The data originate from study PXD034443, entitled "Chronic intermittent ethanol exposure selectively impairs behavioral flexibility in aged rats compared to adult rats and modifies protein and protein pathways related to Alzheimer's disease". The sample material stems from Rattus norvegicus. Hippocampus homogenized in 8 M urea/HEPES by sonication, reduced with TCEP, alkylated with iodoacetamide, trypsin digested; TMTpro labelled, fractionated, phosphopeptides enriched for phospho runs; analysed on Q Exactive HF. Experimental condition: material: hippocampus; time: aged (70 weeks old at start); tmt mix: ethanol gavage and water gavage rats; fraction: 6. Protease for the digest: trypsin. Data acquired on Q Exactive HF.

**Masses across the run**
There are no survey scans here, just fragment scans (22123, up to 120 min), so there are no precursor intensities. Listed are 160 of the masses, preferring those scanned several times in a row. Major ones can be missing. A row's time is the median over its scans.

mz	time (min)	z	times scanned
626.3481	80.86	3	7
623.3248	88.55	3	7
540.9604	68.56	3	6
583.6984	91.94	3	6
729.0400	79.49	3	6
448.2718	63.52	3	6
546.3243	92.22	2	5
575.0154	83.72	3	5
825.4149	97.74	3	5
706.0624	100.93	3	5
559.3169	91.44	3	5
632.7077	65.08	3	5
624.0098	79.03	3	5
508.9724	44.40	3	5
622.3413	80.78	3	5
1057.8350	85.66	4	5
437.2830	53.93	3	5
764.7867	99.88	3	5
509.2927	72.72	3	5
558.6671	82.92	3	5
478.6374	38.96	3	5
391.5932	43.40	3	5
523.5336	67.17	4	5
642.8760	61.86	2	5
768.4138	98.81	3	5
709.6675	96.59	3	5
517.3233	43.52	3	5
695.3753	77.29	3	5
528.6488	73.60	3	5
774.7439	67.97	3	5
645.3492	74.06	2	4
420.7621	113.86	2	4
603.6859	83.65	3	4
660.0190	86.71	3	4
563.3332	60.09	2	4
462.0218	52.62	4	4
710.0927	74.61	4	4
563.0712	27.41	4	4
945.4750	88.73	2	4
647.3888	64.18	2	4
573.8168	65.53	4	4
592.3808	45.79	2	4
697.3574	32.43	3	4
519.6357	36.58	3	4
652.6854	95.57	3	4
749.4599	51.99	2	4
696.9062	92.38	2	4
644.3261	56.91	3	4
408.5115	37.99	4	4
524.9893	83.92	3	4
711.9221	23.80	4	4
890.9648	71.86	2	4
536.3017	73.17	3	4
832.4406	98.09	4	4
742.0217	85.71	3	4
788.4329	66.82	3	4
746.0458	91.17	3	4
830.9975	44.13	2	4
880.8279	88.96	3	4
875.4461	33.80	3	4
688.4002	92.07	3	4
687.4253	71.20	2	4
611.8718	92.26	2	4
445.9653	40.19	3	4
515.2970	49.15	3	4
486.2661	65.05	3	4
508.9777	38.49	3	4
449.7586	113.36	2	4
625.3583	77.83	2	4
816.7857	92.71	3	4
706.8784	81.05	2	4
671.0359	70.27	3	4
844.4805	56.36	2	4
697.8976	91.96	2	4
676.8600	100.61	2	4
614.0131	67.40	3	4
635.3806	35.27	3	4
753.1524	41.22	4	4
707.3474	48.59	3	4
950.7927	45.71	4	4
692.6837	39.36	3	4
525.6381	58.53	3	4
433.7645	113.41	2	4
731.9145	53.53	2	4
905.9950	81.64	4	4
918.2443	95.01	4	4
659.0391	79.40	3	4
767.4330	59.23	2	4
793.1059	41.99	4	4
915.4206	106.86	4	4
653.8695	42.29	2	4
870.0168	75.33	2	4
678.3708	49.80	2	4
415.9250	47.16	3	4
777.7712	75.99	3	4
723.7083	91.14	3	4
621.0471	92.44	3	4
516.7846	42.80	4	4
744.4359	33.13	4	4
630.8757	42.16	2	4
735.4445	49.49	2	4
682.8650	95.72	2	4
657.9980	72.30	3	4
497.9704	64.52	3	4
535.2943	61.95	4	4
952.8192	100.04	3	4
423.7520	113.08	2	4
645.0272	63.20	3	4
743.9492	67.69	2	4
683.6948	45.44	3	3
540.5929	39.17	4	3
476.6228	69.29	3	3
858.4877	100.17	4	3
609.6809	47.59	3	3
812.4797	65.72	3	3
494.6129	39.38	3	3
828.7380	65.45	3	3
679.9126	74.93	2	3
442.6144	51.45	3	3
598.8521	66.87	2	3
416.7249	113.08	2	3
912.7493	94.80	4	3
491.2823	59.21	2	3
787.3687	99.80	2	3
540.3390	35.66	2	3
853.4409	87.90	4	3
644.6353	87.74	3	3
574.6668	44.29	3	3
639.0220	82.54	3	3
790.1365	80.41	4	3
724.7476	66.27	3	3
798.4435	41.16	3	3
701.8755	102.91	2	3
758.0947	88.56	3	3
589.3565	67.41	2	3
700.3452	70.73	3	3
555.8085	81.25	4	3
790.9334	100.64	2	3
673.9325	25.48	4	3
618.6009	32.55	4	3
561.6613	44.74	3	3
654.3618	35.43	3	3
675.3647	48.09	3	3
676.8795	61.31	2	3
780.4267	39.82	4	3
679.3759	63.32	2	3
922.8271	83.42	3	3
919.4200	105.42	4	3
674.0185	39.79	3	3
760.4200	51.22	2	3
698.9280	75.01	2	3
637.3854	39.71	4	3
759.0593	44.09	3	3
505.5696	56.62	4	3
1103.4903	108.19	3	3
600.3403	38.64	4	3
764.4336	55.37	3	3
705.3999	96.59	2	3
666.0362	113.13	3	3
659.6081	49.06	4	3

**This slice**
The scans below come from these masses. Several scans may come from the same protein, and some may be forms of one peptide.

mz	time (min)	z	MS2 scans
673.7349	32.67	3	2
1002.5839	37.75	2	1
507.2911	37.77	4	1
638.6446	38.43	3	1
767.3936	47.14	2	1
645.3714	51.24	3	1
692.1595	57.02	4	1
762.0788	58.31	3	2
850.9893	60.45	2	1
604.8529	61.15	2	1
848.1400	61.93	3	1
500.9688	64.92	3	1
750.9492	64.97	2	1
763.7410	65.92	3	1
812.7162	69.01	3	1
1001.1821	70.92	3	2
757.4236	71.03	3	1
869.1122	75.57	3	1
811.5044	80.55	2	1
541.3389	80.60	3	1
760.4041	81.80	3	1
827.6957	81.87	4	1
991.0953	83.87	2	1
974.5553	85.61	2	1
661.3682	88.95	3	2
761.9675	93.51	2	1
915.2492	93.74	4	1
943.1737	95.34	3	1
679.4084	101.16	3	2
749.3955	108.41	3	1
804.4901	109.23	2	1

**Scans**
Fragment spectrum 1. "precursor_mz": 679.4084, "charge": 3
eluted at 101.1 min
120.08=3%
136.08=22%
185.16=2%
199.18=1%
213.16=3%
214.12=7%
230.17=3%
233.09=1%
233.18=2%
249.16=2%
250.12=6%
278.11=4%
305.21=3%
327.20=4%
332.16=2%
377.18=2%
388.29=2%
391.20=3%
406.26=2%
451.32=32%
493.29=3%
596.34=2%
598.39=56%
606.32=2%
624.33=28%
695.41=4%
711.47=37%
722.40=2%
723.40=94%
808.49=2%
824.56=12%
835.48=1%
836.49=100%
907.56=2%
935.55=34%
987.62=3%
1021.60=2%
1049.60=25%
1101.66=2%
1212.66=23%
Identified fragments: 451.32 -> y1 +K[TMTpro], 598.39 -> y2 +F, 711.47 -> y3 +L, 824.56 -> y4 +L, 987.62 -> y5 +Y, 1101.66 -> y6 +N, 406.26 -> b1 +[TMTpro]-T, 493.29 -> b2 +S, 624.33 -> b3 +M, 723.40 -> b4 +V, 836.49 -> b5 +L, 935.55 -> b6 +V, 1049.60 -> b7 +N, 1212.66 -> b8 +Y, 606.32 -> b3-H2O, 596.34 -> a3, 695.41 -> a4, 808.49 -> a5, 907.56 -> a6, 1021.60 -> a7, 185.16 -> int(VL-CO), 213.16 -> int(VL), 214.12 -> int(VN), 250.12 -> int(NY-CO), 278.11 -> int(NY), 327.20 -> int(LVN), 377.18 -> int(VNY), 391.20 -> int(NYL), 120.08 -> imm F, 136.08 -> imm Y, 305.21 -> tag ion
Possible peptides:
1. [TMTpro]-TSMVLVNYLLFK[TMTpro] - 99%
Protein: Serine protease inhibitor A3K (Serpina3k, P05545) (or a close relative)

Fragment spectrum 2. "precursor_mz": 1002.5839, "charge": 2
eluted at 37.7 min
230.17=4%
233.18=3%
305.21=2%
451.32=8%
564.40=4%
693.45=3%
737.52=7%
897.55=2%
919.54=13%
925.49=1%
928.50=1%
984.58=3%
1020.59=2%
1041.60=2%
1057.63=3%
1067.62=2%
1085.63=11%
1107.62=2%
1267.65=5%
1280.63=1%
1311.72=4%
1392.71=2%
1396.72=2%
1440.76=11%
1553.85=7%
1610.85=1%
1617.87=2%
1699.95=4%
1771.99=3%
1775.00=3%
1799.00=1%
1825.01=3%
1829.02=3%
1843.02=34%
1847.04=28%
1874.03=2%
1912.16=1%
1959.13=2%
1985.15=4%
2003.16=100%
Identified fragments: 451.32 -> y1 +K[TMTpro], 564.40 -> y2 +I, 693.45 -> y3 +E, 919.54 -> y5 +PE, 1020.59 -> y6 +T, 1107.62 -> y7 +S, 1267.65 -> y8 +C[Carbamidomethyl], 737.52 -> b1 +[TMTpro]-K[TMTpro], 897.55 -> b2 +C[Carbamidomethyl], 984.58 -> b3 +S, 1085.63 -> b4 +T, 1311.72 -> b6 +PE, 1440.76 -> b7 +E, 1553.85 -> b8 +I, 1067.62 -> b4-H2O, 1057.63 -> a4, 305.21 -> tag ion
Possible peptides:
1. [TMTpro]-K[TMTpro]C[Carbamidomethyl]STPEEIK[TMTpro] - 99%
Protein: Destrin (Dstn, Q7M0E3)

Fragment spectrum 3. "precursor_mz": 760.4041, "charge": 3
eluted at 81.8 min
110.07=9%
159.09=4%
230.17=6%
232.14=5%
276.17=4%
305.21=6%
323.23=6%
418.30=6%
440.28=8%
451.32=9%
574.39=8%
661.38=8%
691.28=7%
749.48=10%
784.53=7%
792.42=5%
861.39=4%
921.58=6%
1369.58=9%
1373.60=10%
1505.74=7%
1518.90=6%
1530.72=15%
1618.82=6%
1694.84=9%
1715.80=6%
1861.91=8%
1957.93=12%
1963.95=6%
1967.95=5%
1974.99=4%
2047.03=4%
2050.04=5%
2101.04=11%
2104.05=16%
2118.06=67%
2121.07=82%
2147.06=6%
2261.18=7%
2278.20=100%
Identified fragments: 451.32 -> y1 +K[TMTpro], 749.48 -> y4 +GQL, 1505.74 -> y11, 1618.82 -> y12 +I, 1861.91 -> y14 +NE, 418.30 -> b1 +[TMTpro]-L, 661.38 -> b3 +NE, 1530.72 -> b11, 1715.80 -> b13 +GQ, 305.21 -> tag ion
Possible peptides:
1. [TMTpro]-LNEIGMNVSMDGQLK[TMTpro] with a sodium ion in place of a proton (+21.982 Da) (unlocalised) - 40%
Protein: Microtubule-associated protein (Map4, A0A8I5ZRQ1), if the peptide is right

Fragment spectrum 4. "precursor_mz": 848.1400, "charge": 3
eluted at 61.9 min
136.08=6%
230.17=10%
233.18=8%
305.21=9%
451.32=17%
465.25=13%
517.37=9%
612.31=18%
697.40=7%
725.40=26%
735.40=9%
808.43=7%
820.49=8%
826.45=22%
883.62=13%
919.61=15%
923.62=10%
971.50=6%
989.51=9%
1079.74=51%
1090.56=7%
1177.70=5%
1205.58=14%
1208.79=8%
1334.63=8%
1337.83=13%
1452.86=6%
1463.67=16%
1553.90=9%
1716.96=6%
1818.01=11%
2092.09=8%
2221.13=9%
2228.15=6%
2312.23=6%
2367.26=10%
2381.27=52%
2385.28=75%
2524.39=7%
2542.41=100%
Identified fragments: 451.32 -> y1 +K[TMTpro], 883.62 -> y2 +K[TMTpro], 1079.74 -> y4 +PV, 1208.79 -> y5 +E, 1337.83 -> y6 +E, 1452.86 -> y7 +D, 1553.90 -> y8 +T, 1716.96 -> y9 +Y, 1818.01 -> y10 +T, 465.25 -> b1 +[TMTpro]-C[Carbamidomethyl], 612.31 -> b2 +F, 725.40 -> b3 +I, 826.45 -> b4 +T, 989.51 -> b5 +Y, 1090.56 -> b6 +T, 1205.58 -> b7 +D, 1334.63 -> b8 +E, 1463.67 -> b9 +E, 2092.09 -> b12 +PVK[TMTpro], 808.43 -> b4-H2O, 971.50 -> b5-H2O, 697.40 -> a3, 2542.41 -> p, 136.08 -> imm Y, 305.21 -> tag ion
Possible peptides:
1. [TMTpro]-C[Carbamidomethyl]FITYTDEEPVK[TMTpro]K[TMTpro] - 99%
Protein: Heterogeneous nuclear ribonucleoprotein D-like (Hnrnpdl, Q3SWU3)

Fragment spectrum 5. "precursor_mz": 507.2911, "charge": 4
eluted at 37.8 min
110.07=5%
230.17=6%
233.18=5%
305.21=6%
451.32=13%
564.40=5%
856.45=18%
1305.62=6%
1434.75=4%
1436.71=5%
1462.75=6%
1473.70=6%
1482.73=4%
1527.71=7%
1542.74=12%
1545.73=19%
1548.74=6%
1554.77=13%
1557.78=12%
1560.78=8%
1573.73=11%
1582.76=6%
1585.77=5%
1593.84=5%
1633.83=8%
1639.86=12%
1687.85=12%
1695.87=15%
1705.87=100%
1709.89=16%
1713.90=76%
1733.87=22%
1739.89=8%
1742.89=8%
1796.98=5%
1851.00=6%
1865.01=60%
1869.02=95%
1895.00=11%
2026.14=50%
Identified fragments: 451.32 -> y1 +K[TMTpro], 564.40 -> y2 +I, 1462.75 -> b7, 1434.75 -> a7, 2026.14 -> p, 305.21 -> tag ion
Possible peptides:
1. [TMTpro]-K[TMTpro]C[Carbamidomethyl]STPEEIK[TMTpro] with a sodium ion in place of a proton (+21.982 Da) (unlocalised) - 30%
Protein: Destrin (Dstn, Q7M0E3), if the peptide is right

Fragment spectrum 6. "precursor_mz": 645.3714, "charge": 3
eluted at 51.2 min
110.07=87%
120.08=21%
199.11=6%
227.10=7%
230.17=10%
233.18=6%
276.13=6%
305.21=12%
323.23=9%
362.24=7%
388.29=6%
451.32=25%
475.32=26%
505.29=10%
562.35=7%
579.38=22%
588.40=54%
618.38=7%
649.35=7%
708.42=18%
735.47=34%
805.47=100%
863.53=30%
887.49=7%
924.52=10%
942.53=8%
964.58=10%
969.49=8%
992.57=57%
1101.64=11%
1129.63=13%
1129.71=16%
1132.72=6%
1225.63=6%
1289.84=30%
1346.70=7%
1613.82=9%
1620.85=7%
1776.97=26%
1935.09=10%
Identified fragments: 451.32 -> y1 +K[TMTpro], 579.38 -> y2 +Q, 708.42 -> y3 +E, 805.47 -> y4 +P, 942.53 -> y5 +H, 1346.70 -> y8 +FQE, 362.24 -> b1 +[TMTpro]-G, 475.32 -> b2 +L, 588.40 -> b3 +I, 735.47 -> b4 +F, 863.53 -> b5 +Q, 992.57 -> b6 +E, 1129.63 -> b7 +H, 562.35 -> y2-NH3, 924.52 -> y5-H2O, 964.58 -> a6, 1101.64 -> a7, 199.11 -> int(PE-CO), 227.10 -> int(PE), 276.13 -> int(FQ), 110.07 -> imm H, 120.08 -> imm F, 305.21 -> tag ion
Possible peptides:
1. [TMTpro]-GLIFQEHPEQK[TMTpro] - 99%
Protein: Erythrocyte membrane protein band 4.1-like 2 (Epb41l2, A0A0G2K162)

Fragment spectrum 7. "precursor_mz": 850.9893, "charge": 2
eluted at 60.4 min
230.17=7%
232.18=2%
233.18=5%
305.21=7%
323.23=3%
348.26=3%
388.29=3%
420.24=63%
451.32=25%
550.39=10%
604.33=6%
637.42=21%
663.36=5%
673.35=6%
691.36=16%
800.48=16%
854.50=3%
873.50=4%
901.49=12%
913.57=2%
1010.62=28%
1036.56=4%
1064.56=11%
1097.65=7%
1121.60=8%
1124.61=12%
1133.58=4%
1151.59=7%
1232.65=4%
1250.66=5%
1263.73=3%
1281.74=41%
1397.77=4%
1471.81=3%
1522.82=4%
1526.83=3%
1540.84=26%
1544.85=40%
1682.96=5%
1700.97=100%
Identified fragments: 451.32 -> y1 +K[TMTpro], 550.39 -> y2 +V, 637.42 -> y3 +S, 800.48 -> y4 +Y, 913.57 -> y5 +L, 1010.62 -> y6 +P, 1097.65 -> y7 +S, 1281.74 -> y9 +PS, 420.24 -> b1 +[TMTpro]-D, 604.33 -> b3 +PS, 691.36 -> b4 +S, 901.49 -> b6 +PL, 1064.56 -> b7 +Y, 1151.59 -> b8 +S, 1250.66 -> b9 +V, 1263.73 -> y9-H2O, 673.35 -> b4-H2O, 1133.58 -> b8-H2O, 1232.65 -> b9-H2O, 663.36 -> a4, 873.50 -> a6, 1036.56 -> a7, 1700.97 -> p, 305.21 -> tag ion
Possible peptides:
1. [TMTpro]-DPSSPLYSVK[TMTpro] - 99%
Protein: RNA helicase (Ddx19a, A0A8J8Y6U2)

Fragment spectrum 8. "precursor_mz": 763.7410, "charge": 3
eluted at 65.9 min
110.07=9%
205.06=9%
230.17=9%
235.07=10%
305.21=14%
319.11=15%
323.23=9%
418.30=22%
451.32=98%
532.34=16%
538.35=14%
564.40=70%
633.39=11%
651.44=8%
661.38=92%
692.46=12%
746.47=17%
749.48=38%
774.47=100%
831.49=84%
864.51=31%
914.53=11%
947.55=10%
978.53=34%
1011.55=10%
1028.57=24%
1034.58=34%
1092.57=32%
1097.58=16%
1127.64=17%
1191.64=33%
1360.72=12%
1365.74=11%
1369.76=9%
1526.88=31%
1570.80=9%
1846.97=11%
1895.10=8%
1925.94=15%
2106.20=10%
Identified fragments: 451.32 -> y1 +K[TMTpro], 564.40 -> y2 +L, 692.46 -> y3 +Q, 749.48 -> y4 +G, 864.51 -> y5 +D, 1011.55 -> y6 +M[Oxidation], 418.30 -> b1 +[TMTpro]-L, 532.34 -> b2 +N, 661.38 -> b3 +E, 774.47 -> b4 +I, 831.49 -> b5 +G, 978.53 -> b6 +M[Oxidation], 1092.57 -> b7 +N, 1191.64 -> b8 +V, 947.55 -> y6-CH4SO, 1034.58 -> y7-CH4SO, 914.53 -> b6-CH4SO, 1028.57 -> b7-CH4SO, 1127.64 -> b8-CH4SO, 633.39 -> a3, 746.47 -> a4, 205.06 -> int(GM[Oxidation]), 235.07 -> int(SM[Oxidation]), 319.11 -> int(GM[Oxidation]N), 305.21 -> tag ion
Possible peptides:
1. [TMTpro]-LNEIGM[Oxidation]NVSM[Oxidation]DGQLK[TMTpro] - 99%
Protein: Microtubule-associated protein (Map4, A0A8I5ZRQ1)

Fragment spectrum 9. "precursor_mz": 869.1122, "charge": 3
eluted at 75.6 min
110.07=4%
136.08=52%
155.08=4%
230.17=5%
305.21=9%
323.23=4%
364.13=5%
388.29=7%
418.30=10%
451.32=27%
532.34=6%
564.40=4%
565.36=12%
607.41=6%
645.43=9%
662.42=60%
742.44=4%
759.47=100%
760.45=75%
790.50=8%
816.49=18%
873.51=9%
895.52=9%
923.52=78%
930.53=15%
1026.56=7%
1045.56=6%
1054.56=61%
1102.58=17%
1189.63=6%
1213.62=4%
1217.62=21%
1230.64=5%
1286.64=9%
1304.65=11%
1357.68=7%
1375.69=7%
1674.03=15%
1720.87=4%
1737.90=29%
Identified fragments: 451.32 -> y1 +K[TMTpro], 565.36 -> y2 +N, 662.42 -> y3 +P, 759.47 -> y4 +P, 816.49 -> y5 +G, 873.51 -> y6 +G, 930.53 -> y7 +G, 1045.56 -> y8 +N[Deamidated], 1102.58 -> y9 +G, 1230.64 -> y10 +Q, 418.30 -> b1 +[TMTpro]-L, 532.34 -> b3 +GG, 645.43 -> b4 +L, 760.45 -> b5 +D, 923.52 -> b6 +Y, 1054.56 -> b7 +M, 1217.62 -> b8 +Y, 1304.65 -> b9 +S, 1375.69 -> b10 +A, 1213.62 -> y10-NH3, 742.44 -> b5-H2O, 1286.64 -> b9-H2O, 1357.68 -> b10-H2O, 895.52 -> a6, 1026.56 -> a7, 1189.63 -> a8, 155.08 -> int(GP), 136.08 -> imm Y, 305.21 -> tag ion
Possible peptides:
1. [TMTpro]-LGGLDYMYSAQGN[Deamidated]GGGPPNK[TMTpro] - 99%
Protein: N-terminal kinase-like protein (Scyl1, Q5M9F8)

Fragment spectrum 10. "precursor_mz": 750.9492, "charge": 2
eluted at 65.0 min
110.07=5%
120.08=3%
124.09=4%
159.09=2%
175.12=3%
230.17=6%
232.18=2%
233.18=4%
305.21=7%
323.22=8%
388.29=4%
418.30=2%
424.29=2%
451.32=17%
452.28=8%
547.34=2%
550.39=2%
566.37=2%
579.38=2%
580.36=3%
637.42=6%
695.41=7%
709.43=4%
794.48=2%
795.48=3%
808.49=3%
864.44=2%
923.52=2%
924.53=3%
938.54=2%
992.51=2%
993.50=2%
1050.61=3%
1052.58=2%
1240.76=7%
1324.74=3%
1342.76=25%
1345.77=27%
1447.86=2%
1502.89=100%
Identified fragments: 451.32 -> y1 +K[TMTpro], 579.38 -> y2 +Q, 452.28 -> b1 +[TMTpro]-F, 424.29 -> a1, 120.08 -> imm F, 305.21 -> tag ion
Possible peptides:
1. [TMTpro]-FLEVEQK[TMTpro] - 55%
Protein: Phosphoinositide phospholipase C (Plch2, A0A8I6GE85), if the peptide is right

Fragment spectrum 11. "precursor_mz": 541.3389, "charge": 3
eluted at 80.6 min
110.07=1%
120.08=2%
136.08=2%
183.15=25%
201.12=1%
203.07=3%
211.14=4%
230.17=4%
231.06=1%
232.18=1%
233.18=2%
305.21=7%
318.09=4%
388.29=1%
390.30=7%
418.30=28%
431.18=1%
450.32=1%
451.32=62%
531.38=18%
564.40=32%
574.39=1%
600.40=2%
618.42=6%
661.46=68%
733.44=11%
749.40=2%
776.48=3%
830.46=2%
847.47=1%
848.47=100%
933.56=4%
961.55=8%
Identified fragments: 451.32 -> y1 +K[TMTpro], 564.40 -> y2 +I, 661.46 -> y3 +P, 418.30 -> b1 +[TMTpro]-I, 531.38 -> b2 +L, 618.42 -> b3 +S, 733.44 -> b4 +D, 848.47 -> b5 +D, 961.55 -> b6 +I, 600.40 -> b3-H2O, 830.46 -> b5-H2O, 390.30 -> a1, 933.56 -> a6, 183.15 -> int(IP-CO), 201.12 -> int(LS), 203.07 -> int(SD), 211.14 -> int(IP), 231.06 -> int(DD), 318.09 -> int(SDD), 431.18 -> int(LSDD), 305.21 -> tag ion
Possible peptides:
1. [TMTpro]-ILSDDIPIK[TMTpro] - 99%
Protein: UV excision repair protein RAD23 (Rad23a, A6IY71)

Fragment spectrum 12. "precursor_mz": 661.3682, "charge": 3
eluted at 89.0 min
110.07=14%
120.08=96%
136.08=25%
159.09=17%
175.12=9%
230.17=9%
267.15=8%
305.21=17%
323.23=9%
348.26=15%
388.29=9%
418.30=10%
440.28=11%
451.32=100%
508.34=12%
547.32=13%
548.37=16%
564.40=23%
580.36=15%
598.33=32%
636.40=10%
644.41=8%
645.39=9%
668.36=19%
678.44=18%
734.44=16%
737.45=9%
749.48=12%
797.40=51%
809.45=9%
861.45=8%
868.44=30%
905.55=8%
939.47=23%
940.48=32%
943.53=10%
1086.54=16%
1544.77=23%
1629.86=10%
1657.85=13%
Identified fragments: 451.32 -> y1 +K[TMTpro], 564.40 -> y2 +L, 678.44 -> y3 +N, 749.48 -> y4 +A, 668.36 -> b3 +[TMTpro]-YEA, 797.40 -> b4 +E, 868.44 -> b5 +A, 939.47 -> b6 +A, 1086.54 -> b7 +F, 440.28 -> a1, 120.08 -> imm F, 136.08 -> imm Y, 305.21 -> tag ion
Possible peptides:
1. [TMTpro]-YEAEAAFFANLK[TMTpro] - 99%
Protein: cGMP-dependent protein kinase (Prkg1, A0A8I6A9E8)

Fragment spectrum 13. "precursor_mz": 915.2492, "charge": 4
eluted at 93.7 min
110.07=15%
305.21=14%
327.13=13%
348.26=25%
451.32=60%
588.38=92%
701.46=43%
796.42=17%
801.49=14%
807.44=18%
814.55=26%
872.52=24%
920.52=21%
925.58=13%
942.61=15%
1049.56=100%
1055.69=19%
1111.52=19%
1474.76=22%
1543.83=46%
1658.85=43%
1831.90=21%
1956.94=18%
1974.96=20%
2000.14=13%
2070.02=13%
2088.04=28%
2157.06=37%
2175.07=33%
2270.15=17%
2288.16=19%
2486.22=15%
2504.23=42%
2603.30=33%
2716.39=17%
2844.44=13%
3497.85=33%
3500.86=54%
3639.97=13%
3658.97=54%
Identified fragments: 451.32 -> y1 +K[TMTpro], 588.38 -> y2 +H, 701.46 -> y3 +L, 814.55 -> y4 +L, 942.61 -> y5 +Q, 1055.69 -> y6 +L, 2000.14 -> y16, 796.42 -> b4, 1111.52 -> b7 +EAD, 1543.83 -> b8 +K[TMTpro], 1658.85 -> b9 +N[Deamidated], 1974.96 -> b13, 2088.04 -> b14 +L, 2175.07 -> b15 +S, 2288.16 -> b16 +I, 2504.23 -> b18 +SE, 2603.30 -> b19 +V, 2716.39 -> b20 +L, 2844.44 -> b21 +Q, 925.58 -> y5-NH3, 1049.56 -> y17-NH3++, 1956.94 -> b13-H2O, 2070.02 -> b14-H2O, 2157.06 -> b15-H2O, 2270.15 -> b16-H2O, 2486.22 -> b18-H2O, 110.07 -> imm H, 305.21 -> tag ion
Possible peptides:
1. [TMTpro]-QTFDEADK[TMTpro]N[Deamidated]GDGSLSISEVLQLLHK[TMTpro] - 95%
Protein: Phosphoinositide phospholipase C (Plch2, A0A8I6GE85)

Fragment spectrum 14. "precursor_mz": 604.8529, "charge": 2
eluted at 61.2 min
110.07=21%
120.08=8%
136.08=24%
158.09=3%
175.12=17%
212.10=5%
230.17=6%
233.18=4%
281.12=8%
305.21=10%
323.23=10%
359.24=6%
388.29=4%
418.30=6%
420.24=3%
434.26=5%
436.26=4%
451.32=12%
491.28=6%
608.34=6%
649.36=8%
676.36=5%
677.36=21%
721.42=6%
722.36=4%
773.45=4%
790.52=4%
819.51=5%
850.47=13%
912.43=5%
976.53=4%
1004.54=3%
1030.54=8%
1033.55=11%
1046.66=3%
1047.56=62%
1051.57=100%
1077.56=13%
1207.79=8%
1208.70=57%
Identified fragments: 175.12 -> y1 +R, 359.24 -> y3 +LA, 773.45 -> y7, 436.26 -> b1 +[TMTpro]-M, 608.34 -> b3 +TA, 721.42 -> b4 +L, 850.47 -> b5 +E, 158.09 -> y1-NH3, 1208.70 -> p, 305.21 -> tag ion
Possible peptides:
1. [TMTpro]-MTALELAR - 90%
Protein: Dehydrogenase/reductase 13 (Dhrs13, A0ABK0LED0)

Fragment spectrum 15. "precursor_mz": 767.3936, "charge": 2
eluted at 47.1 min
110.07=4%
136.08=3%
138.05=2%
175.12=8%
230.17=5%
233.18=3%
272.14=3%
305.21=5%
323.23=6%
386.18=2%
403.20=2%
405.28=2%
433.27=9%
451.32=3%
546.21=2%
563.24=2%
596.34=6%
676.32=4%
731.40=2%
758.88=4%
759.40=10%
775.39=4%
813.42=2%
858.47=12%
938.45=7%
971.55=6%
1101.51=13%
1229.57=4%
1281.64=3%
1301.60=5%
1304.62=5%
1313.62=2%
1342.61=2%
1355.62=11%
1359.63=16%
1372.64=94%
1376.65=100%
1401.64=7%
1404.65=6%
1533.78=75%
Identified fragments: 175.12 -> y1 +R, 403.20 -> y3 +NN, 563.24 -> y4 +C[Carbamidomethyl], 676.32 -> y5 +L, 775.39 -> y6 +V, 938.45 -> y7 +Y, 1101.51 -> y8 +Y, 433.27 -> b1 +[TMTpro]-Q, 596.34 -> b2 +Y, 759.40 -> b3 +Y, 858.47 -> b4 +V, 971.55 -> b5 +L, 272.14 -> y2-NH3, 386.18 -> y3-NH3, 546.21 -> y4-NH3, 405.28 -> a1, 731.40 -> a3, 758.88 -> p-NH3++, 1533.78 -> p, 136.08 -> imm Y, 305.21 -> tag ion
Possible peptides:
1. [TMTpro]-QYYVLC[Carbamidomethyl]NNR - 99%
Protein: RNA helicase (Ddx19a, A0A8J8Y6U2)

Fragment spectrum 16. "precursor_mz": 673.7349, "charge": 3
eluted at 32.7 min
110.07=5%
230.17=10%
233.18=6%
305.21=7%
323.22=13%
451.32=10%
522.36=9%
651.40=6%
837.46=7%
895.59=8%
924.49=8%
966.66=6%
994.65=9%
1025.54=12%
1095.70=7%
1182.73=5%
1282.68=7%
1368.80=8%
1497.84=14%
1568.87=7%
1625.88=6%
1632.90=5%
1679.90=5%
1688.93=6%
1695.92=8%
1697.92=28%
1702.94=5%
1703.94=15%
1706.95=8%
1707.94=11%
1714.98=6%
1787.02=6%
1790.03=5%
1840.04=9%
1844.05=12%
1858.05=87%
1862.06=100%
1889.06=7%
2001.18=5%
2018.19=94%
Identified fragments: 451.32 -> y1 +K[TMTpro], 522.36 -> y2 +A, 651.40 -> y3 +E, 837.46 -> y5 +GE, 924.49 -> y6 +S, 1025.54 -> y7 +T, 1282.68 -> y10 +GTV, 895.59 -> b3 +[TMTpro]-K[TMTpro]GT, 994.65 -> b4 +V, 1095.70 -> b5 +T, 1182.73 -> b6 +S, 1368.80 -> b8 +GE, 1497.84 -> b9 +E, 1568.87 -> b10 +A, 966.66 -> a4, 305.21 -> tag ion
Possible peptides:
1. [TMTpro]-K[TMTpro]GTVTSGEEAK[TMTpro] - 99%
Protein: Chromodomain helicase DNA binding protein 2 (Chd2, A0A0G2KA92)

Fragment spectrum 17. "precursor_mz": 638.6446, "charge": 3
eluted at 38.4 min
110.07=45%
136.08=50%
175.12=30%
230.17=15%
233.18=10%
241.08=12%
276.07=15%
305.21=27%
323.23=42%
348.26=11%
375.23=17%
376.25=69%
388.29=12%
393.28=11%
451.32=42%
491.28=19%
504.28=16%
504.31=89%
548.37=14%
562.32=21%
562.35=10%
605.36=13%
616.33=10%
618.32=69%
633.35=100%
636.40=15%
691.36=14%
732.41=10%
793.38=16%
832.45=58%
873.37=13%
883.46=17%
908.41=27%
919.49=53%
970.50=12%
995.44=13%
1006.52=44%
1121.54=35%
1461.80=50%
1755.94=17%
Identified fragments: 175.12 -> y1 +R, 375.23 -> y3 +SI, 504.28 -> y4 +E, 618.32 -> y5 +N, 832.45 -> y7 +TL, 919.49 -> y8 +S, 1006.52 -> y9 +S, 1121.54 -> y10 +D, 376.25 -> b1 +[TMTpro]-A, 504.31 -> b2 +Q, 633.35 -> b3 +E, 793.38 -> b4 +C[Carbamidomethyl], 908.41 -> b5 +D, 995.44 -> b6 +S, 616.33 -> b3-NH3, 348.26 -> a1, 605.36 -> a3, 276.07 -> int(C[Carbamidomethyl]D), 305.21 -> tag ion
Possible peptides:
1. [TMTpro]-AQEC[Carbamidomethyl]DSSTLNESIR - 99%
Protein: Protein YIPF6 (Yipf6, Q4QQU5)

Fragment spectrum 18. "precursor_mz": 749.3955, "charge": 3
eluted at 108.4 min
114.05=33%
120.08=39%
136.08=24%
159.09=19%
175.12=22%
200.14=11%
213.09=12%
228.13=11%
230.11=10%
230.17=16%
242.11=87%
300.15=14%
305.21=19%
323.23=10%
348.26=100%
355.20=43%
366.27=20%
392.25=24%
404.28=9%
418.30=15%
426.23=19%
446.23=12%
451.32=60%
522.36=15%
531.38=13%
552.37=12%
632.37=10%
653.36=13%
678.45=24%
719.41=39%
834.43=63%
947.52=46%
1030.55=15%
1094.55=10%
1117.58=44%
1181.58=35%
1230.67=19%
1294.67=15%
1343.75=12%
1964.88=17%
Identified fragments: 175.12 -> y1 +R, 632.37 -> y6, 719.41 -> y7 +S, 834.43 -> y8 +D, 947.52 -> y9 +L, 1094.55 -> y10 +M[Oxidation], 1181.58 -> y11 +S, 1294.67 -> y12 +L, 114.05 -> b1 +[Acetyl]-A, 242.11 -> b2 +Q, 355.20 -> b3 +L, 426.23 -> b4 +A, 653.36 -> b6 +NI, 1030.55 -> y10-CH4SO, 1117.58 -> y11-CH4SO, 1230.67 -> y12-CH4SO, 1343.75 -> y13-CH4SO, 200.14 -> int(NI-CO), 228.13 -> int(NI), 300.15 -> int(IGE)
Possible peptides:
1. [Acetyl]-AQLANIGELLSM[Oxidation]LDSSTLGVR - 99%
Protein: Hamartin (Tsc1, Q9Z136)

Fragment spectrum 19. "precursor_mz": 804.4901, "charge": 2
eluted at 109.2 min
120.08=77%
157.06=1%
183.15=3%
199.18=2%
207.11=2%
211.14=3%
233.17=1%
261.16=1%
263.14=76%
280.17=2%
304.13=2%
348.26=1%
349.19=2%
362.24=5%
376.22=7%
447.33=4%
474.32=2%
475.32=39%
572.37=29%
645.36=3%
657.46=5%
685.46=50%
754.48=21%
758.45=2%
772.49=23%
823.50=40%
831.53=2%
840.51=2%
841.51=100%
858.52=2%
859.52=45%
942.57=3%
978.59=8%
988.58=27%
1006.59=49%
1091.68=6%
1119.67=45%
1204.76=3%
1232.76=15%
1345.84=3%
Identified fragments: 263.14 -> y2 +PF, 376.22 -> y3 +L, 362.24 -> b1 +[TMTpro]-G, 475.32 -> b2 +L, 572.37 -> b3 +P, 685.46 -> b4 +L, 772.49 -> b5 +S, 859.52 -> b6 +S, 1006.59 -> b7 +F, 1119.67 -> b8 +L, 1232.76 -> b9 +I, 1345.84 -> b10 +L, 754.48 -> b5-H2O, 841.51 -> b6-H2O, 988.58 -> b7-H2O, 447.33 -> a2, 657.46 -> a4, 831.53 -> a6, 978.59 -> a7, 1091.68 -> a8, 1204.76 -> a9, 183.15 -> int(LP-CO), 211.14 -> int(LP), 233.17 -> int(FL-CO), 261.16 -> int(FL), 645.36 -> int(PLSSFL), 120.08 -> imm F
Possible peptides:
1. [TMTpro]-GLPLSSFLILPF - 99%
Protein: Ephexin-1 (Ngef, Q5BKC9)

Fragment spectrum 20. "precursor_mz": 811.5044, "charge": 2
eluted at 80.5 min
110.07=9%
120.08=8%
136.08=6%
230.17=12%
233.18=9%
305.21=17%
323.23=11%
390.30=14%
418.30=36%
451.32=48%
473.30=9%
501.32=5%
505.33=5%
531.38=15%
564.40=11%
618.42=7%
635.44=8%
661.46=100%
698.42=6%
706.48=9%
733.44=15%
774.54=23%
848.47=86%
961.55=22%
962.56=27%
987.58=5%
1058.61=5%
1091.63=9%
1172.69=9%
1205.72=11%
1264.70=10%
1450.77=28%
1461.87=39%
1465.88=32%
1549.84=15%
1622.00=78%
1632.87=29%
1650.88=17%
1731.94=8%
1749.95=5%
The same neutral mass as scan 11, at another charge and at about the same time. The peaks in common include scan 11's b2, b3, b4, b5, b6, y1, y2 and y3.
Identified fragments: 451.32 -> y1 +K[TMTpro], 564.40 -> y2 +I, 661.46 -> y3 +P, 774.54 -> y4 +I, 1091.63 -> y7 +SDD, 418.30 -> b1 +[TMTpro]-I, 531.38 -> b2 +L, 618.42 -> b3 +S, 733.44 -> b4 +D, 848.47 -> b5 +D, 961.55 -> b6 +I, 1058.61 -> b7 +P, 390.30 -> a1, 1622.00 -> p, 305.21 -> tag ion
Possible peptides:
1. [TMTpro]-ILSDDIPIK[TMTpro] - 99%
Protein: UV excision repair protein RAD23 (Rad23a, A6IY71)

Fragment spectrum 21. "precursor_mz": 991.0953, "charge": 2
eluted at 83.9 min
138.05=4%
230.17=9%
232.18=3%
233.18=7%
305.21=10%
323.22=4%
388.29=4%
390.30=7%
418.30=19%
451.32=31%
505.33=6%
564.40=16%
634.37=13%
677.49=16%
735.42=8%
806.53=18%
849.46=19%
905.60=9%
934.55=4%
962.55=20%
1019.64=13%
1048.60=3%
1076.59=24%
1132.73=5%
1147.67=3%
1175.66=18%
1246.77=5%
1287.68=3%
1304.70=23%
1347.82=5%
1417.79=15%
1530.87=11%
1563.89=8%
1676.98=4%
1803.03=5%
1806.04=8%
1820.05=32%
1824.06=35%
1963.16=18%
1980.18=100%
Identified fragments: 451.32 -> y1 +K[TMTpro], 564.40 -> y2 +L, 677.49 -> y3 +L, 806.53 -> y4 +E, 905.60 -> y5 +V, 1019.64 -> y6 +N, 1132.73 -> y7 +L, 1246.77 -> y8 +N, 1347.82 -> y9 +T, 1563.89 -> y11 +SE, 418.30 -> b1 +[TMTpro]-L, 505.33 -> b2 +S, 634.37 -> b3 +E, 735.42 -> b4 +T, 849.46 -> b5 +N, 962.55 -> b6 +L, 1076.59 -> b7 +N, 1175.66 -> b8 +V, 1304.70 -> b9 +E, 1417.79 -> b10 +L, 1530.87 -> b11 +L, 1287.68 -> b9-NH3, 390.30 -> a1, 934.55 -> a6, 1048.60 -> a7, 1147.67 -> a8, 305.21 -> tag ion
Possible peptides:
1. [TMTpro]-LSETNLNVELLK[TMTpro] - 99%
Protein: N-terminal kinase-like protein (Scyl1, Q5M9F8)

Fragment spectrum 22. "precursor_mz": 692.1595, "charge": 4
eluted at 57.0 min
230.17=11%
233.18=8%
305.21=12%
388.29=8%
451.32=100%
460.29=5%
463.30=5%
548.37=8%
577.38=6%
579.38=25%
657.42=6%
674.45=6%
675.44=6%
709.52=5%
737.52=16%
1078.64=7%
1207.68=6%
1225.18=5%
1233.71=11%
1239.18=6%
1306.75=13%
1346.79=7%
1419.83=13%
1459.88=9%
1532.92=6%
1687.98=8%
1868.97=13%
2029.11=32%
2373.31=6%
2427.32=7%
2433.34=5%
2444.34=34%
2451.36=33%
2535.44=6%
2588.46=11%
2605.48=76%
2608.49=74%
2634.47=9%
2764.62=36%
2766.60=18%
Identified fragments: 451.32 -> y1 +K[TMTpro], 548.37 -> y2 +P, 1233.71 -> y7, 1346.79 -> y8 +I, 1459.88 -> y9 +L, 1687.98 -> y11 +EV, 2029.11 -> y14 +PED, 737.52 -> b1 +[TMTpro]-K[TMTpro], 1078.64 -> b4 +PED, 1207.68 -> b5 +E, 1306.75 -> b6 +V, 1419.83 -> b7 +L, 1532.92 -> b8 +I, 709.52 -> a1, 305.21 -> tag ion
Possible peptides:
1. [TMTpro]-K[TMTpro]PEDEVLIC[Carbamidomethyl]IQQRPK[TMTpro] - 99%
Protein: Calpain-5 (Capn5, Q8R4C0)

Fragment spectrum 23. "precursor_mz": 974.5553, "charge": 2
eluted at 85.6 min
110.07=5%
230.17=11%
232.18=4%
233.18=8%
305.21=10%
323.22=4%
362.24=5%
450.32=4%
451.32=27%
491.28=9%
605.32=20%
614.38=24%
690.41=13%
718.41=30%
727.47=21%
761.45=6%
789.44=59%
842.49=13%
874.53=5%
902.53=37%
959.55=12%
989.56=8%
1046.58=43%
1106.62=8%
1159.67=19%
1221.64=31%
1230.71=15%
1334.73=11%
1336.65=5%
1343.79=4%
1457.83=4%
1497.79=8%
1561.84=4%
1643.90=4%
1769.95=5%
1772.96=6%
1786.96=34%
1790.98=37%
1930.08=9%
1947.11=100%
Identified fragments: 451.32 -> y1 +K[TMTpro], 614.38 -> y2 +Y, 727.47 -> y3 +I, 842.49 -> y4 +D, 989.56 -> y5 +F, 1046.58 -> y6 +G, 1159.67 -> y7 +I, 1230.71 -> y8 +A, 1343.79 -> y9 +L, 1457.83 -> y10 +N, 362.24 -> b1 +[TMTpro]-G, 491.28 -> b2 +E, 605.32 -> b3 +N, 718.41 -> b4 +L, 789.44 -> b5 +A, 902.53 -> b6 +I, 959.55 -> b7 +G, 1106.62 -> b8 +F, 1221.64 -> b9 +D, 1334.73 -> b10 +I, 1497.79 -> b11 +Y, 690.41 -> a4, 761.45 -> a5, 874.53 -> a6, 305.21 -> tag ion
Possible peptides:
1. [TMTpro]-GENLAIGFDIYK[TMTpro] - 99%
Protein: Calpain-5 (Capn5, Q8R4C0)

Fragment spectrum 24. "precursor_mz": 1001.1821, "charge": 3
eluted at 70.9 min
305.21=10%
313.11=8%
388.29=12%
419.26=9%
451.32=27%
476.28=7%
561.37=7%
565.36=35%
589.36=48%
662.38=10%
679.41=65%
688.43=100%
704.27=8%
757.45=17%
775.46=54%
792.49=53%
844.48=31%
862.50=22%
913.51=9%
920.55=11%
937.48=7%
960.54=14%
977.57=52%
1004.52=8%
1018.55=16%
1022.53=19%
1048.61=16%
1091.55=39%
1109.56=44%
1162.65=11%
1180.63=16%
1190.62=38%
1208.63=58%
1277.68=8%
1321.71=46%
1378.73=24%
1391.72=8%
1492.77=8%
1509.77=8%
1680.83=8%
Identified fragments: 451.32 -> y1 +K[TMTpro], 565.36 -> y2 +N, 679.41 -> y3 +N, 792.49 -> y4 +L, 920.55 -> y5 +Q, 977.57 -> y6 +G, 1048.61 -> y7 +A, 1162.65 -> y8 +N, 1277.68 -> y9 +D, 1391.72 -> y10 +N, 1492.77 -> y11 +T, 1680.83 -> y13 +GM, 419.26 -> b1 +[TMTpro]-N, 476.28 -> b2 +G, 589.36 -> b3 +L, 688.43 -> b4 +V, 775.46 -> b5 +S, 862.50 -> b6 +S, 1022.53 -> b7 +C[Carbamidomethyl], 1109.56 -> b8 +S, 1208.63 -> b9 +V, 1321.71 -> b10 +I, 1378.73 -> b11 +G, 1509.77 -> b12 +M, 662.38 -> y3-NH3, 960.54 -> y6-NH3, 757.45 -> b5-H2O, 844.48 -> b6-H2O, 1004.52 -> b7-H2O, 1091.55 -> b8-H2O, 1190.62 -> b9-H2O, 561.37 -> a3, 1180.63 -> a9, 305.21 -> tag ion
Possible peptides:
1. [TMTpro]-NGLVSSC[Carbamidomethyl]SVIGMTNDNAGQLNNK[TMTpro] - 99%
Protein: Microtubule-associated protein (Map4, A0A8I5ZRQ1)

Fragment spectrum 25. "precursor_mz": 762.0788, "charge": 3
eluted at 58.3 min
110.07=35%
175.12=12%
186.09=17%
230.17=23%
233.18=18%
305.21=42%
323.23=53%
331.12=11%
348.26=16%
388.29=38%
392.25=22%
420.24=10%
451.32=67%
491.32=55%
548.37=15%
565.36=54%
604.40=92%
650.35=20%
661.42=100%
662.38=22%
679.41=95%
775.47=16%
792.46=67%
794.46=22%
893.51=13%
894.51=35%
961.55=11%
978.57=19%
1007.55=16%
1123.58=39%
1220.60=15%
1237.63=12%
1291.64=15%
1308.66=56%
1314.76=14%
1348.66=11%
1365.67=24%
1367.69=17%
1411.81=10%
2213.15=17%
Relative to scan 24, this peptide measures about 717.31 Da lighter. The peaks in common include that scan's y1, y2 and y3. Shifted by that mass: scan 24's b8 to 392.25 (b1 here), b9 to 491.32 (b2 here), b10 to 604.40 (b3 here), b11 to 661.42 (b4 here), b12 to 792.46 (b5 here).
Identified fragments: 451.32 -> y1 +K[TMTpro], 565.36 -> y2 +N, 679.41 -> y3 +N, 392.25 -> b1 +[TMTpro]-S, 491.32 -> b2 +V, 604.40 -> b3 +I, 661.42 -> b4 +G, 792.46 -> b5 +M, 893.51 -> b6 +T, 1007.55 -> b7 +N, 662.38 -> y3-NH3, 775.47 -> y4-NH3, 186.09 -> int(NA), 331.12 -> int(TND), 305.21 -> tag ion
Possible peptides:
1. [TMTpro]-SVIGMTNDNAGQLNNK[TMTpro] - 99%
Protein: Microtubule-associated protein (Map4, A0A8I5ZRQ1)

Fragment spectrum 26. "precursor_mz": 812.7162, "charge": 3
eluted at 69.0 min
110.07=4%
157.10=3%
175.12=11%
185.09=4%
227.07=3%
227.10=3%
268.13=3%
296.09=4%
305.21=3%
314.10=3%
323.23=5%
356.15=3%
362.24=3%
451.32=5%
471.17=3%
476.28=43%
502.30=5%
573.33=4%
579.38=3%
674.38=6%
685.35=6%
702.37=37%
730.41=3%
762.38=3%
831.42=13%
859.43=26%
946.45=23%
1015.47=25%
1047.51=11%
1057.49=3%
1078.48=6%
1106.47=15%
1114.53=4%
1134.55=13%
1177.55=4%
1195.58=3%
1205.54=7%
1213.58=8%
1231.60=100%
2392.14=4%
Identified fragments: 175.12 -> y1 +R, 502.30 -> y4 +VLD, 762.38 -> y6 +ME, 859.43 -> y7 +P, 1047.51 -> y9 +TS, 1134.55 -> y10 +S, 1231.60 -> y11 +P, 362.24 -> b1 +[TMTpro]-G, 476.28 -> b2 +N, 573.33 -> b3 +P, 702.37 -> b4 +E, 831.42 -> b5 +E, 946.45 -> b6 +D, 1106.47 -> b7 +C[Carbamidomethyl], 1205.54 -> b8 +V, 1213.58 -> y11-H2O, 685.35 -> b4-NH3, 674.38 -> a4, 1078.48 -> a7, 1177.55 -> a8, 157.10 -> int(PS-CO), 185.09 -> int(PS), 227.10 -> int(PE), 356.15 -> int(PEE), 471.17 -> int(PEED), 305.21 -> tag ion
Possible peptides:
1. [TMTpro]-GNPEEDC[Carbamidomethyl]VPSTSPMEVLDR - 99%
Protein: Hamartin (Tsc1, Q9Z136)

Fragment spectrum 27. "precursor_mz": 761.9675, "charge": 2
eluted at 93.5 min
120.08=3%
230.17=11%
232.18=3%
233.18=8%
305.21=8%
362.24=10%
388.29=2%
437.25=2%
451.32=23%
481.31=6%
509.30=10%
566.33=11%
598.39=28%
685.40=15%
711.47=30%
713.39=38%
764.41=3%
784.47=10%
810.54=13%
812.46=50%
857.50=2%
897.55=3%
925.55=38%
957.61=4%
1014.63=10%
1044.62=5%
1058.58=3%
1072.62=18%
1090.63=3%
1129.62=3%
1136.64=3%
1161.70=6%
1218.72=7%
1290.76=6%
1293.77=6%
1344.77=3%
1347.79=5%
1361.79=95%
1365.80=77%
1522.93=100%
Identified fragments: 451.32 -> y1 +K[TMTpro], 598.39 -> y2 +F, 711.47 -> y3 +L, 810.54 -> y4 +V, 957.61 -> y5 +F, 1014.63 -> y6 +G, 1161.70 -> y7 +F, 362.24 -> b1 +[TMTpro]-G, 509.30 -> b2 +F, 566.33 -> b3 +G, 713.39 -> b4 +F, 812.46 -> b5 +V, 925.55 -> b6 +L, 1072.62 -> b7 +F, 481.31 -> a2, 685.40 -> a4, 784.47 -> a5, 897.55 -> a6, 1044.62 -> a7, 1522.93 -> p, 120.08 -> imm F, 305.21 -> tag ion
Possible peptides:
1. [TMTpro]-GFGFVLFK[TMTpro] - 99%
Protein: Heterogeneous nuclear ribonucleoprotein D-like (Hnrnpdl, Q3SWU3) (or a close relative)

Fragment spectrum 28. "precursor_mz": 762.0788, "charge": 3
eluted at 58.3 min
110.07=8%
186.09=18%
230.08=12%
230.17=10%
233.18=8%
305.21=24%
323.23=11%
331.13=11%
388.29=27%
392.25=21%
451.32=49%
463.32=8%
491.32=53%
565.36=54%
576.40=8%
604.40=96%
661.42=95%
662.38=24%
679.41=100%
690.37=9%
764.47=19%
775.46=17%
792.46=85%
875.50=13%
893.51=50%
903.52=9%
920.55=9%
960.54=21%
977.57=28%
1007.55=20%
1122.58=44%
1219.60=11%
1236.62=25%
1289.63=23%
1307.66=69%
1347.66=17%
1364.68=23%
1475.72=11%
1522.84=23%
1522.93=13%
Same precursor as scan 25 and at about the same time. The peaks in common include scan 25's b3, b4, b5, b6, b7, y1, y2 and y3.
Identified fragments: 451.32 -> y1 +K[TMTpro], 565.36 -> y2 +N, 679.41 -> y3 +N, 920.55 -> y5 +QL, 977.57 -> y6 +G, 392.25 -> b1 +[TMTpro]-S, 491.32 -> b2 +V, 604.40 -> b3 +I, 661.42 -> b4 +G, 792.46 -> b5 +M, 893.51 -> b6 +T, 1007.55 -> b7 +N, 1122.58 -> b8 +D, 1236.62 -> b9 +N, 1307.66 -> b10 +A, 1364.68 -> b11 +G, 662.38 -> y3-NH3, 775.46 -> y4-NH3, 903.52 -> y5-NH3, 960.54 -> y6-NH3, 875.50 -> b6-H2O, 1219.60 -> b9-NH3, 1347.66 -> b11-NH3, 1475.72 -> b12-NH3, 463.32 -> a2, 576.40 -> a3, 764.47 -> a5, 186.09 -> int(NA), 230.08 -> int(ND), 331.13 -> int(TND), 305.21 -> tag ion
Possible peptides:
1. [TMTpro]-SVIGMTNDNAGQLNNK[TMTpro] - 99%
Protein: Microtubule-associated protein (Map4, A0A8I5ZRQ1)

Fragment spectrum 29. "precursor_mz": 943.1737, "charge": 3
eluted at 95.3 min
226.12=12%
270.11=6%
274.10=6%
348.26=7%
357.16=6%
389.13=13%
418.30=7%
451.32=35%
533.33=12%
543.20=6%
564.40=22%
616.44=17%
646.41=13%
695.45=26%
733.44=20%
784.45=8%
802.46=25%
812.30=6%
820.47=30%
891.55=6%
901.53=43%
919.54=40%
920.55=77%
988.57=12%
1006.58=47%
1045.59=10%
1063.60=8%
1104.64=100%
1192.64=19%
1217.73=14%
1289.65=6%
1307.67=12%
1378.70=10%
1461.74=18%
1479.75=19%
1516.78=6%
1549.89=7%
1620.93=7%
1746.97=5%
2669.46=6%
Identified fragments: 451.32 -> y1 +K[TMTpro], 564.40 -> y2 +L, 695.45 -> y3 +M, 920.55 -> y5 +PQ, 1104.64 -> y7 +PS, 1217.73 -> y8 +L, 418.30 -> b1 +[TMTpro]-L, 533.33 -> b2 +D, 646.41 -> b3 +L, 733.44 -> b4 +S, 820.47 -> b5 +S, 919.54 -> b6 +V, 1006.58 -> b7 +S, 1063.60 -> b8 +G, 1192.64 -> b9 +E, 1307.67 -> b10 +D, 1378.70 -> b11 +A, 1479.75 -> b12 +T, 802.46 -> b5-H2O, 901.53 -> b6-H2O, 988.57 -> b7-H2O, 1045.59 -> b8-H2O, 1289.65 -> b10-H2O, 1461.74 -> b12-H2O, 891.55 -> a6, 226.12 -> int(PQ), 274.10 -> int(SGE), 357.16 -> int(PQM), 389.13 -> int(SGED)
Possible peptides:
1. [TMTpro]-LDLSSVSGEDATMLPSPQMLK[TMTpro] - 99%
Protein: Phosphoinositide phospholipase C (Plch2, A0A8I6GE85)

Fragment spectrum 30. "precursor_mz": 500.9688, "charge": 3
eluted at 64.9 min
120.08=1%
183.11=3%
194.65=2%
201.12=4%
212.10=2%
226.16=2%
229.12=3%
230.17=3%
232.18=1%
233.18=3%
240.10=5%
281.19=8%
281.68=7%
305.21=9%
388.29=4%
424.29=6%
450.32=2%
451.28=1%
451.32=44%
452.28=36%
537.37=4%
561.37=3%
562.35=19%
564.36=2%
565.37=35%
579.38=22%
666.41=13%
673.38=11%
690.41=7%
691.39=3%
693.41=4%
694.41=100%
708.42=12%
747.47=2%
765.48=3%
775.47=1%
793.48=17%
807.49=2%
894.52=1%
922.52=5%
Identified fragments: 451.32 -> y1 +K[TMTpro], 226.16 -> y1++, 579.38 -> y2 +Q, 708.42 -> y3 +E, 807.49 -> y4 +V, 452.28 -> b1 +[TMTpro]-F, 565.37 -> b2 +L, 694.41 -> b3 +E, 793.48 -> b4 +V, 922.52 -> b5 +E, 561.37 -> y2-H2O, 562.35 -> y2-NH3, 281.68 -> y2-NH3++, 690.41 -> y3-H2O, 691.39 -> y3-NH3, 775.47 -> b4-H2O, 424.29 -> a1, 537.37 -> a2, 666.41 -> a3, 765.48 -> a4, 894.52 -> a5, 201.12 -> int(EV-CO), 229.12 -> int(EV), 120.08 -> imm F, 305.21 -> tag ion
Possible peptides:
1. [TMTpro]-FLEVEQK[TMTpro] - 99%
Protein: Phosphoinositide phospholipase C (Plch2, A0A8I6GE85)

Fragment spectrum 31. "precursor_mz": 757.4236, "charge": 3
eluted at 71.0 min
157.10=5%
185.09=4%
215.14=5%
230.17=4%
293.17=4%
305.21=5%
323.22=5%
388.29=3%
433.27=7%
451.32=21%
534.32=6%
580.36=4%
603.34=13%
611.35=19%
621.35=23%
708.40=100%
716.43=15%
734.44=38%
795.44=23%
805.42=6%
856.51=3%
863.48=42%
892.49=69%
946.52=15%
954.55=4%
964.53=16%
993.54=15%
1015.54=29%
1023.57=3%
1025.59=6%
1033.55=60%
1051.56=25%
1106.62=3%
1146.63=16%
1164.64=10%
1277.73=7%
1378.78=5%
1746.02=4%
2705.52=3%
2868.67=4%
Identified fragments: 451.32 -> y1 +K[TMTpro], 611.35 -> y2 +C[Carbamidomethyl], 708.40 -> y3 +P, 795.44 -> y4 +S, 892.49 -> y5 +P, 993.54 -> y6 +T, 1106.62 -> y7 +L, 433.27 -> b1 +[TMTpro]-Q, 534.32 -> b2 +T, 621.35 -> b3 +S, 734.44 -> b4 +L, 863.48 -> b5 +E, 964.53 -> b6 +T, 1051.56 -> b7 +S, 1164.64 -> b8 +I, 1277.73 -> b9 +L, 1378.78 -> b10 +T, 603.34 -> b3-H2O, 716.43 -> b4-H2O, 946.52 -> b6-H2O, 1033.55 -> b7-H2O, 1146.63 -> b8-H2O, 1023.57 -> a7, 157.10 -> int(PS-CO), 185.09 -> int(PS), 215.14 -> int(LT), 305.21 -> tag ion
Possible peptides:
1. [TMTpro]-QTSLETSILTPSPC[Carbamidomethyl]K[TMTpro] - 99%
Protein: Hamartin (Tsc1, Q9Z136)

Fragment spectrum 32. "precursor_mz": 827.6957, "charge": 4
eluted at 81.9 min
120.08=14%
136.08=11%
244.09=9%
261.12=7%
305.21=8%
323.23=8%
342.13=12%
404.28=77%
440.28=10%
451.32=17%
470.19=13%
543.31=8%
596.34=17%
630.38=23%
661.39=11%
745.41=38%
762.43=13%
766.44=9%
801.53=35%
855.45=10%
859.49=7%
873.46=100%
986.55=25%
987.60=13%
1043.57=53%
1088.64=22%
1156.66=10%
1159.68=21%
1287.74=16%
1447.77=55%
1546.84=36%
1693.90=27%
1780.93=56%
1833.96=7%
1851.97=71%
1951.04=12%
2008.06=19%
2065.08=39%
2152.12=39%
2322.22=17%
Identified fragments: 801.53 -> y4, 987.60 -> y6 +GE, 1088.64 -> y7 +T, 1159.68 -> y8 +A, 1287.74 -> y9 +Q, 1447.77 -> y10 +C[Carbamidomethyl], 1546.84 -> y11 +V, 1693.90 -> y12 +F, 1780.93 -> y13 +S, 1851.97 -> y14 +A, 1951.04 -> y15 +V, 2008.06 -> y16 +G, 2065.08 -> y17 +G, 2152.12 -> y18 +S, 2322.22 -> y20 +GL, 404.28 -> b1 +[TMTpro]-V, 630.38 -> b3 +PE, 745.41 -> b4 +D, 873.46 -> b5 +Q, 986.55 -> b6 +I, 1043.57 -> b7 +G, 1156.66 -> b8 +L, 1833.96 -> y14-H2O, 855.45 -> b5-H2O, 244.09 -> int(DQ), 342.13 -> int(PED), 470.19 -> int(PEDQ), 120.08 -> imm F, 305.21 -> tag ion
Possible peptides:
1. [TMTpro]-VPEDQIGLSGGVASFVC[Carbamidomethyl]QATGEPK[TMTpro]PR - 99%
Protein: Receptor-type tyrosine-protein phosphatase F (Ptprf, Q64604)

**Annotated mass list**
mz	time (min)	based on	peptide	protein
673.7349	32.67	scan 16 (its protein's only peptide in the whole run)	[TMTpro]-K[TMTpro]GTVTSGEEAK[TMTpro]	Chd2 (rests on one peptide)
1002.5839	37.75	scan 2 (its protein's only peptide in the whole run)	[TMTpro]-K[TMTpro]C[Carbamidomethyl]STPEEIK[TMTpro]	Dstn (rests on one peptide)
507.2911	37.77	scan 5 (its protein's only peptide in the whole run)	[TMTpro]-K[TMTpro]C[Carbamidomethyl]STPEEIK[TMTpro] with a sodium ion in place of a proton (+21.982 Da); the site is not settled (only a guess)	Dstn, if the peptide is right (rests on one peptide)
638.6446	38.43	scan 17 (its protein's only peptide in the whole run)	[TMTpro]-AQEC[Carbamidomethyl]DSSTLNESIR	Yipf6 (rests on one peptide)
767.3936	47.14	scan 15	[TMTpro]-QYYVLC[Carbamidomethyl]NNR	Ddx19a
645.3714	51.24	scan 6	[TMTpro]-GLIFQEHPEQK[TMTpro]	Epb41l2
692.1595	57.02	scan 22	[TMTpro]-K[TMTpro]PEDEVLIC[Carbamidomethyl]IQQRPK[TMTpro]	Capn5
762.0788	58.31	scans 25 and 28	[TMTpro]-SVIGMTNDNAGQLNNK[TMTpro]	Map4
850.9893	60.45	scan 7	[TMTpro]-DPSSPLYSVK[TMTpro]	Ddx19a
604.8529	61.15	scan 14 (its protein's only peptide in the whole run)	[TMTpro]-MTALELAR	Dhrs13 (rests on one peptide)
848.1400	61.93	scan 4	[TMTpro]-C[Carbamidomethyl]FITYTDEEPVK[TMTpro]K[TMTpro]	Hnrnpdl
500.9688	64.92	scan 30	[TMTpro]-FLEVEQK[TMTpro]	Plch2
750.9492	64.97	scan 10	[TMTpro]-FLEVEQK[TMTpro] (uncertain)	Plch2, if the peptide is right
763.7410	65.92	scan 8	[TMTpro]-LNEIGM[Oxidation]NVSM[Oxidation]DGQLK[TMTpro]	Map4
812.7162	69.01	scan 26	[TMTpro]-GNPEEDC[Carbamidomethyl]VPSTSPMEVLDR	Tsc1
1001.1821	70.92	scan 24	[TMTpro]-NGLVSSC[Carbamidomethyl]SVIGMTNDNAGQLNNK[TMTpro]	Map4
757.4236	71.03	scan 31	[TMTpro]-QTSLETSILTPSPC[Carbamidomethyl]K[TMTpro]	Tsc1
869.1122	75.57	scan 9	[TMTpro]-LGGLDYMYSAQGN[Deamidated]GGGPPNK[TMTpro]	Scyl1
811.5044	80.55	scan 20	[TMTpro]-ILSDDIPIK[TMTpro]	Rad23a
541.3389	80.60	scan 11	[TMTpro]-ILSDDIPIK[TMTpro]	Rad23a
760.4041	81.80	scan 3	[TMTpro]-LNEIGMNVSMDGQLK[TMTpro] and a sodium ion in place of a proton (+21.982 Da), position not fixed by the fragments (only a guess)	Map4, if the peptide is right
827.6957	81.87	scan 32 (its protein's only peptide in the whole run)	[TMTpro]-VPEDQIGLSGGVASFVC[Carbamidomethyl]QATGEPK[TMTpro]PR	Ptprf (rests on one peptide)
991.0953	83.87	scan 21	[TMTpro]-LSETNLNVELLK[TMTpro]	Scyl1
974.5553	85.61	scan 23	[TMTpro]-GENLAIGFDIYK[TMTpro]	Capn5
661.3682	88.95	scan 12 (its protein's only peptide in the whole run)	[TMTpro]-YEAEAAFFANLK[TMTpro]	Prkg1 (rests on one peptide)
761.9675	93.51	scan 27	[TMTpro]-GFGFVLFK[TMTpro]	Hnrnpdl (or a close relative)
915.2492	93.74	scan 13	[TMTpro]-QTFDEADK[TMTpro]N[Deamidated]GDGSLSISEVLQLLHK[TMTpro]	Plch2
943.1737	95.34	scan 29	[TMTpro]-LDLSSVSGEDATMLPSPQMLK[TMTpro]	Plch2
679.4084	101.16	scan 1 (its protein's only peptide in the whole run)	[TMTpro]-TSMVLVNYLLFK[TMTpro]	Serpina3k (or a close relative) (rests on one peptide)
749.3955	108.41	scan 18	[Acetyl]-AQLANIGELLSM[Oxidation]LDSSTLGVR	Tsc1
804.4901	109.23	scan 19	[TMTpro]-GLPLSSFLILPF	Ngef

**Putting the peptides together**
- Scans 4 and 27: 2 peptides of Heterogeneous nuclear ribonucleoprotein D-like (Hnrnpdl, Q3SWU3). These scans cover residues 93-100 and 180-192 of its 322 residues. 1 of the peptides could also come from a close relative.
- Scans 7 and 15: 2 peptides of RNA helicase (Ddx19a, A0A8J8Y6U2). These scans cover residues 84-93 and 310-318 of its 480 residues.
- Scans 8, 24, 25 and 28: 3 peptides of Microtubule-associated protein (Map4, A0A8I5ZRQ1). These scans cover residues 52-66 and 208-230 of its 904 residues. Scan 3 may belong here too.
- Scans 9 and 21: 2 peptides of N-terminal kinase-like protein (Scyl1, Q5M9F8). These scans cover residues 157-176 and 419-430 of its 807 residues.
- Scans 13, 29 and 30: 3 peptides of Phosphoinositide phospholipase C (Plch2, A0A8I6GE85). These scans cover residues 255-279, 345-351 and 522-542 of its 1243 residues. Scan 10 may belong here too.
- Scans 18, 26 and 31: 3 peptides of Hamartin (Tsc1, Q9Z136). These scans cover residues 2-22, 573-587 and 633-651 of its 1163 residues.
- Scans 22 and 23: 2 peptides of Calpain-5 (Capn5, Q8R4C0). These scans cover residues 396-410 and 419-430 of its 640 residues.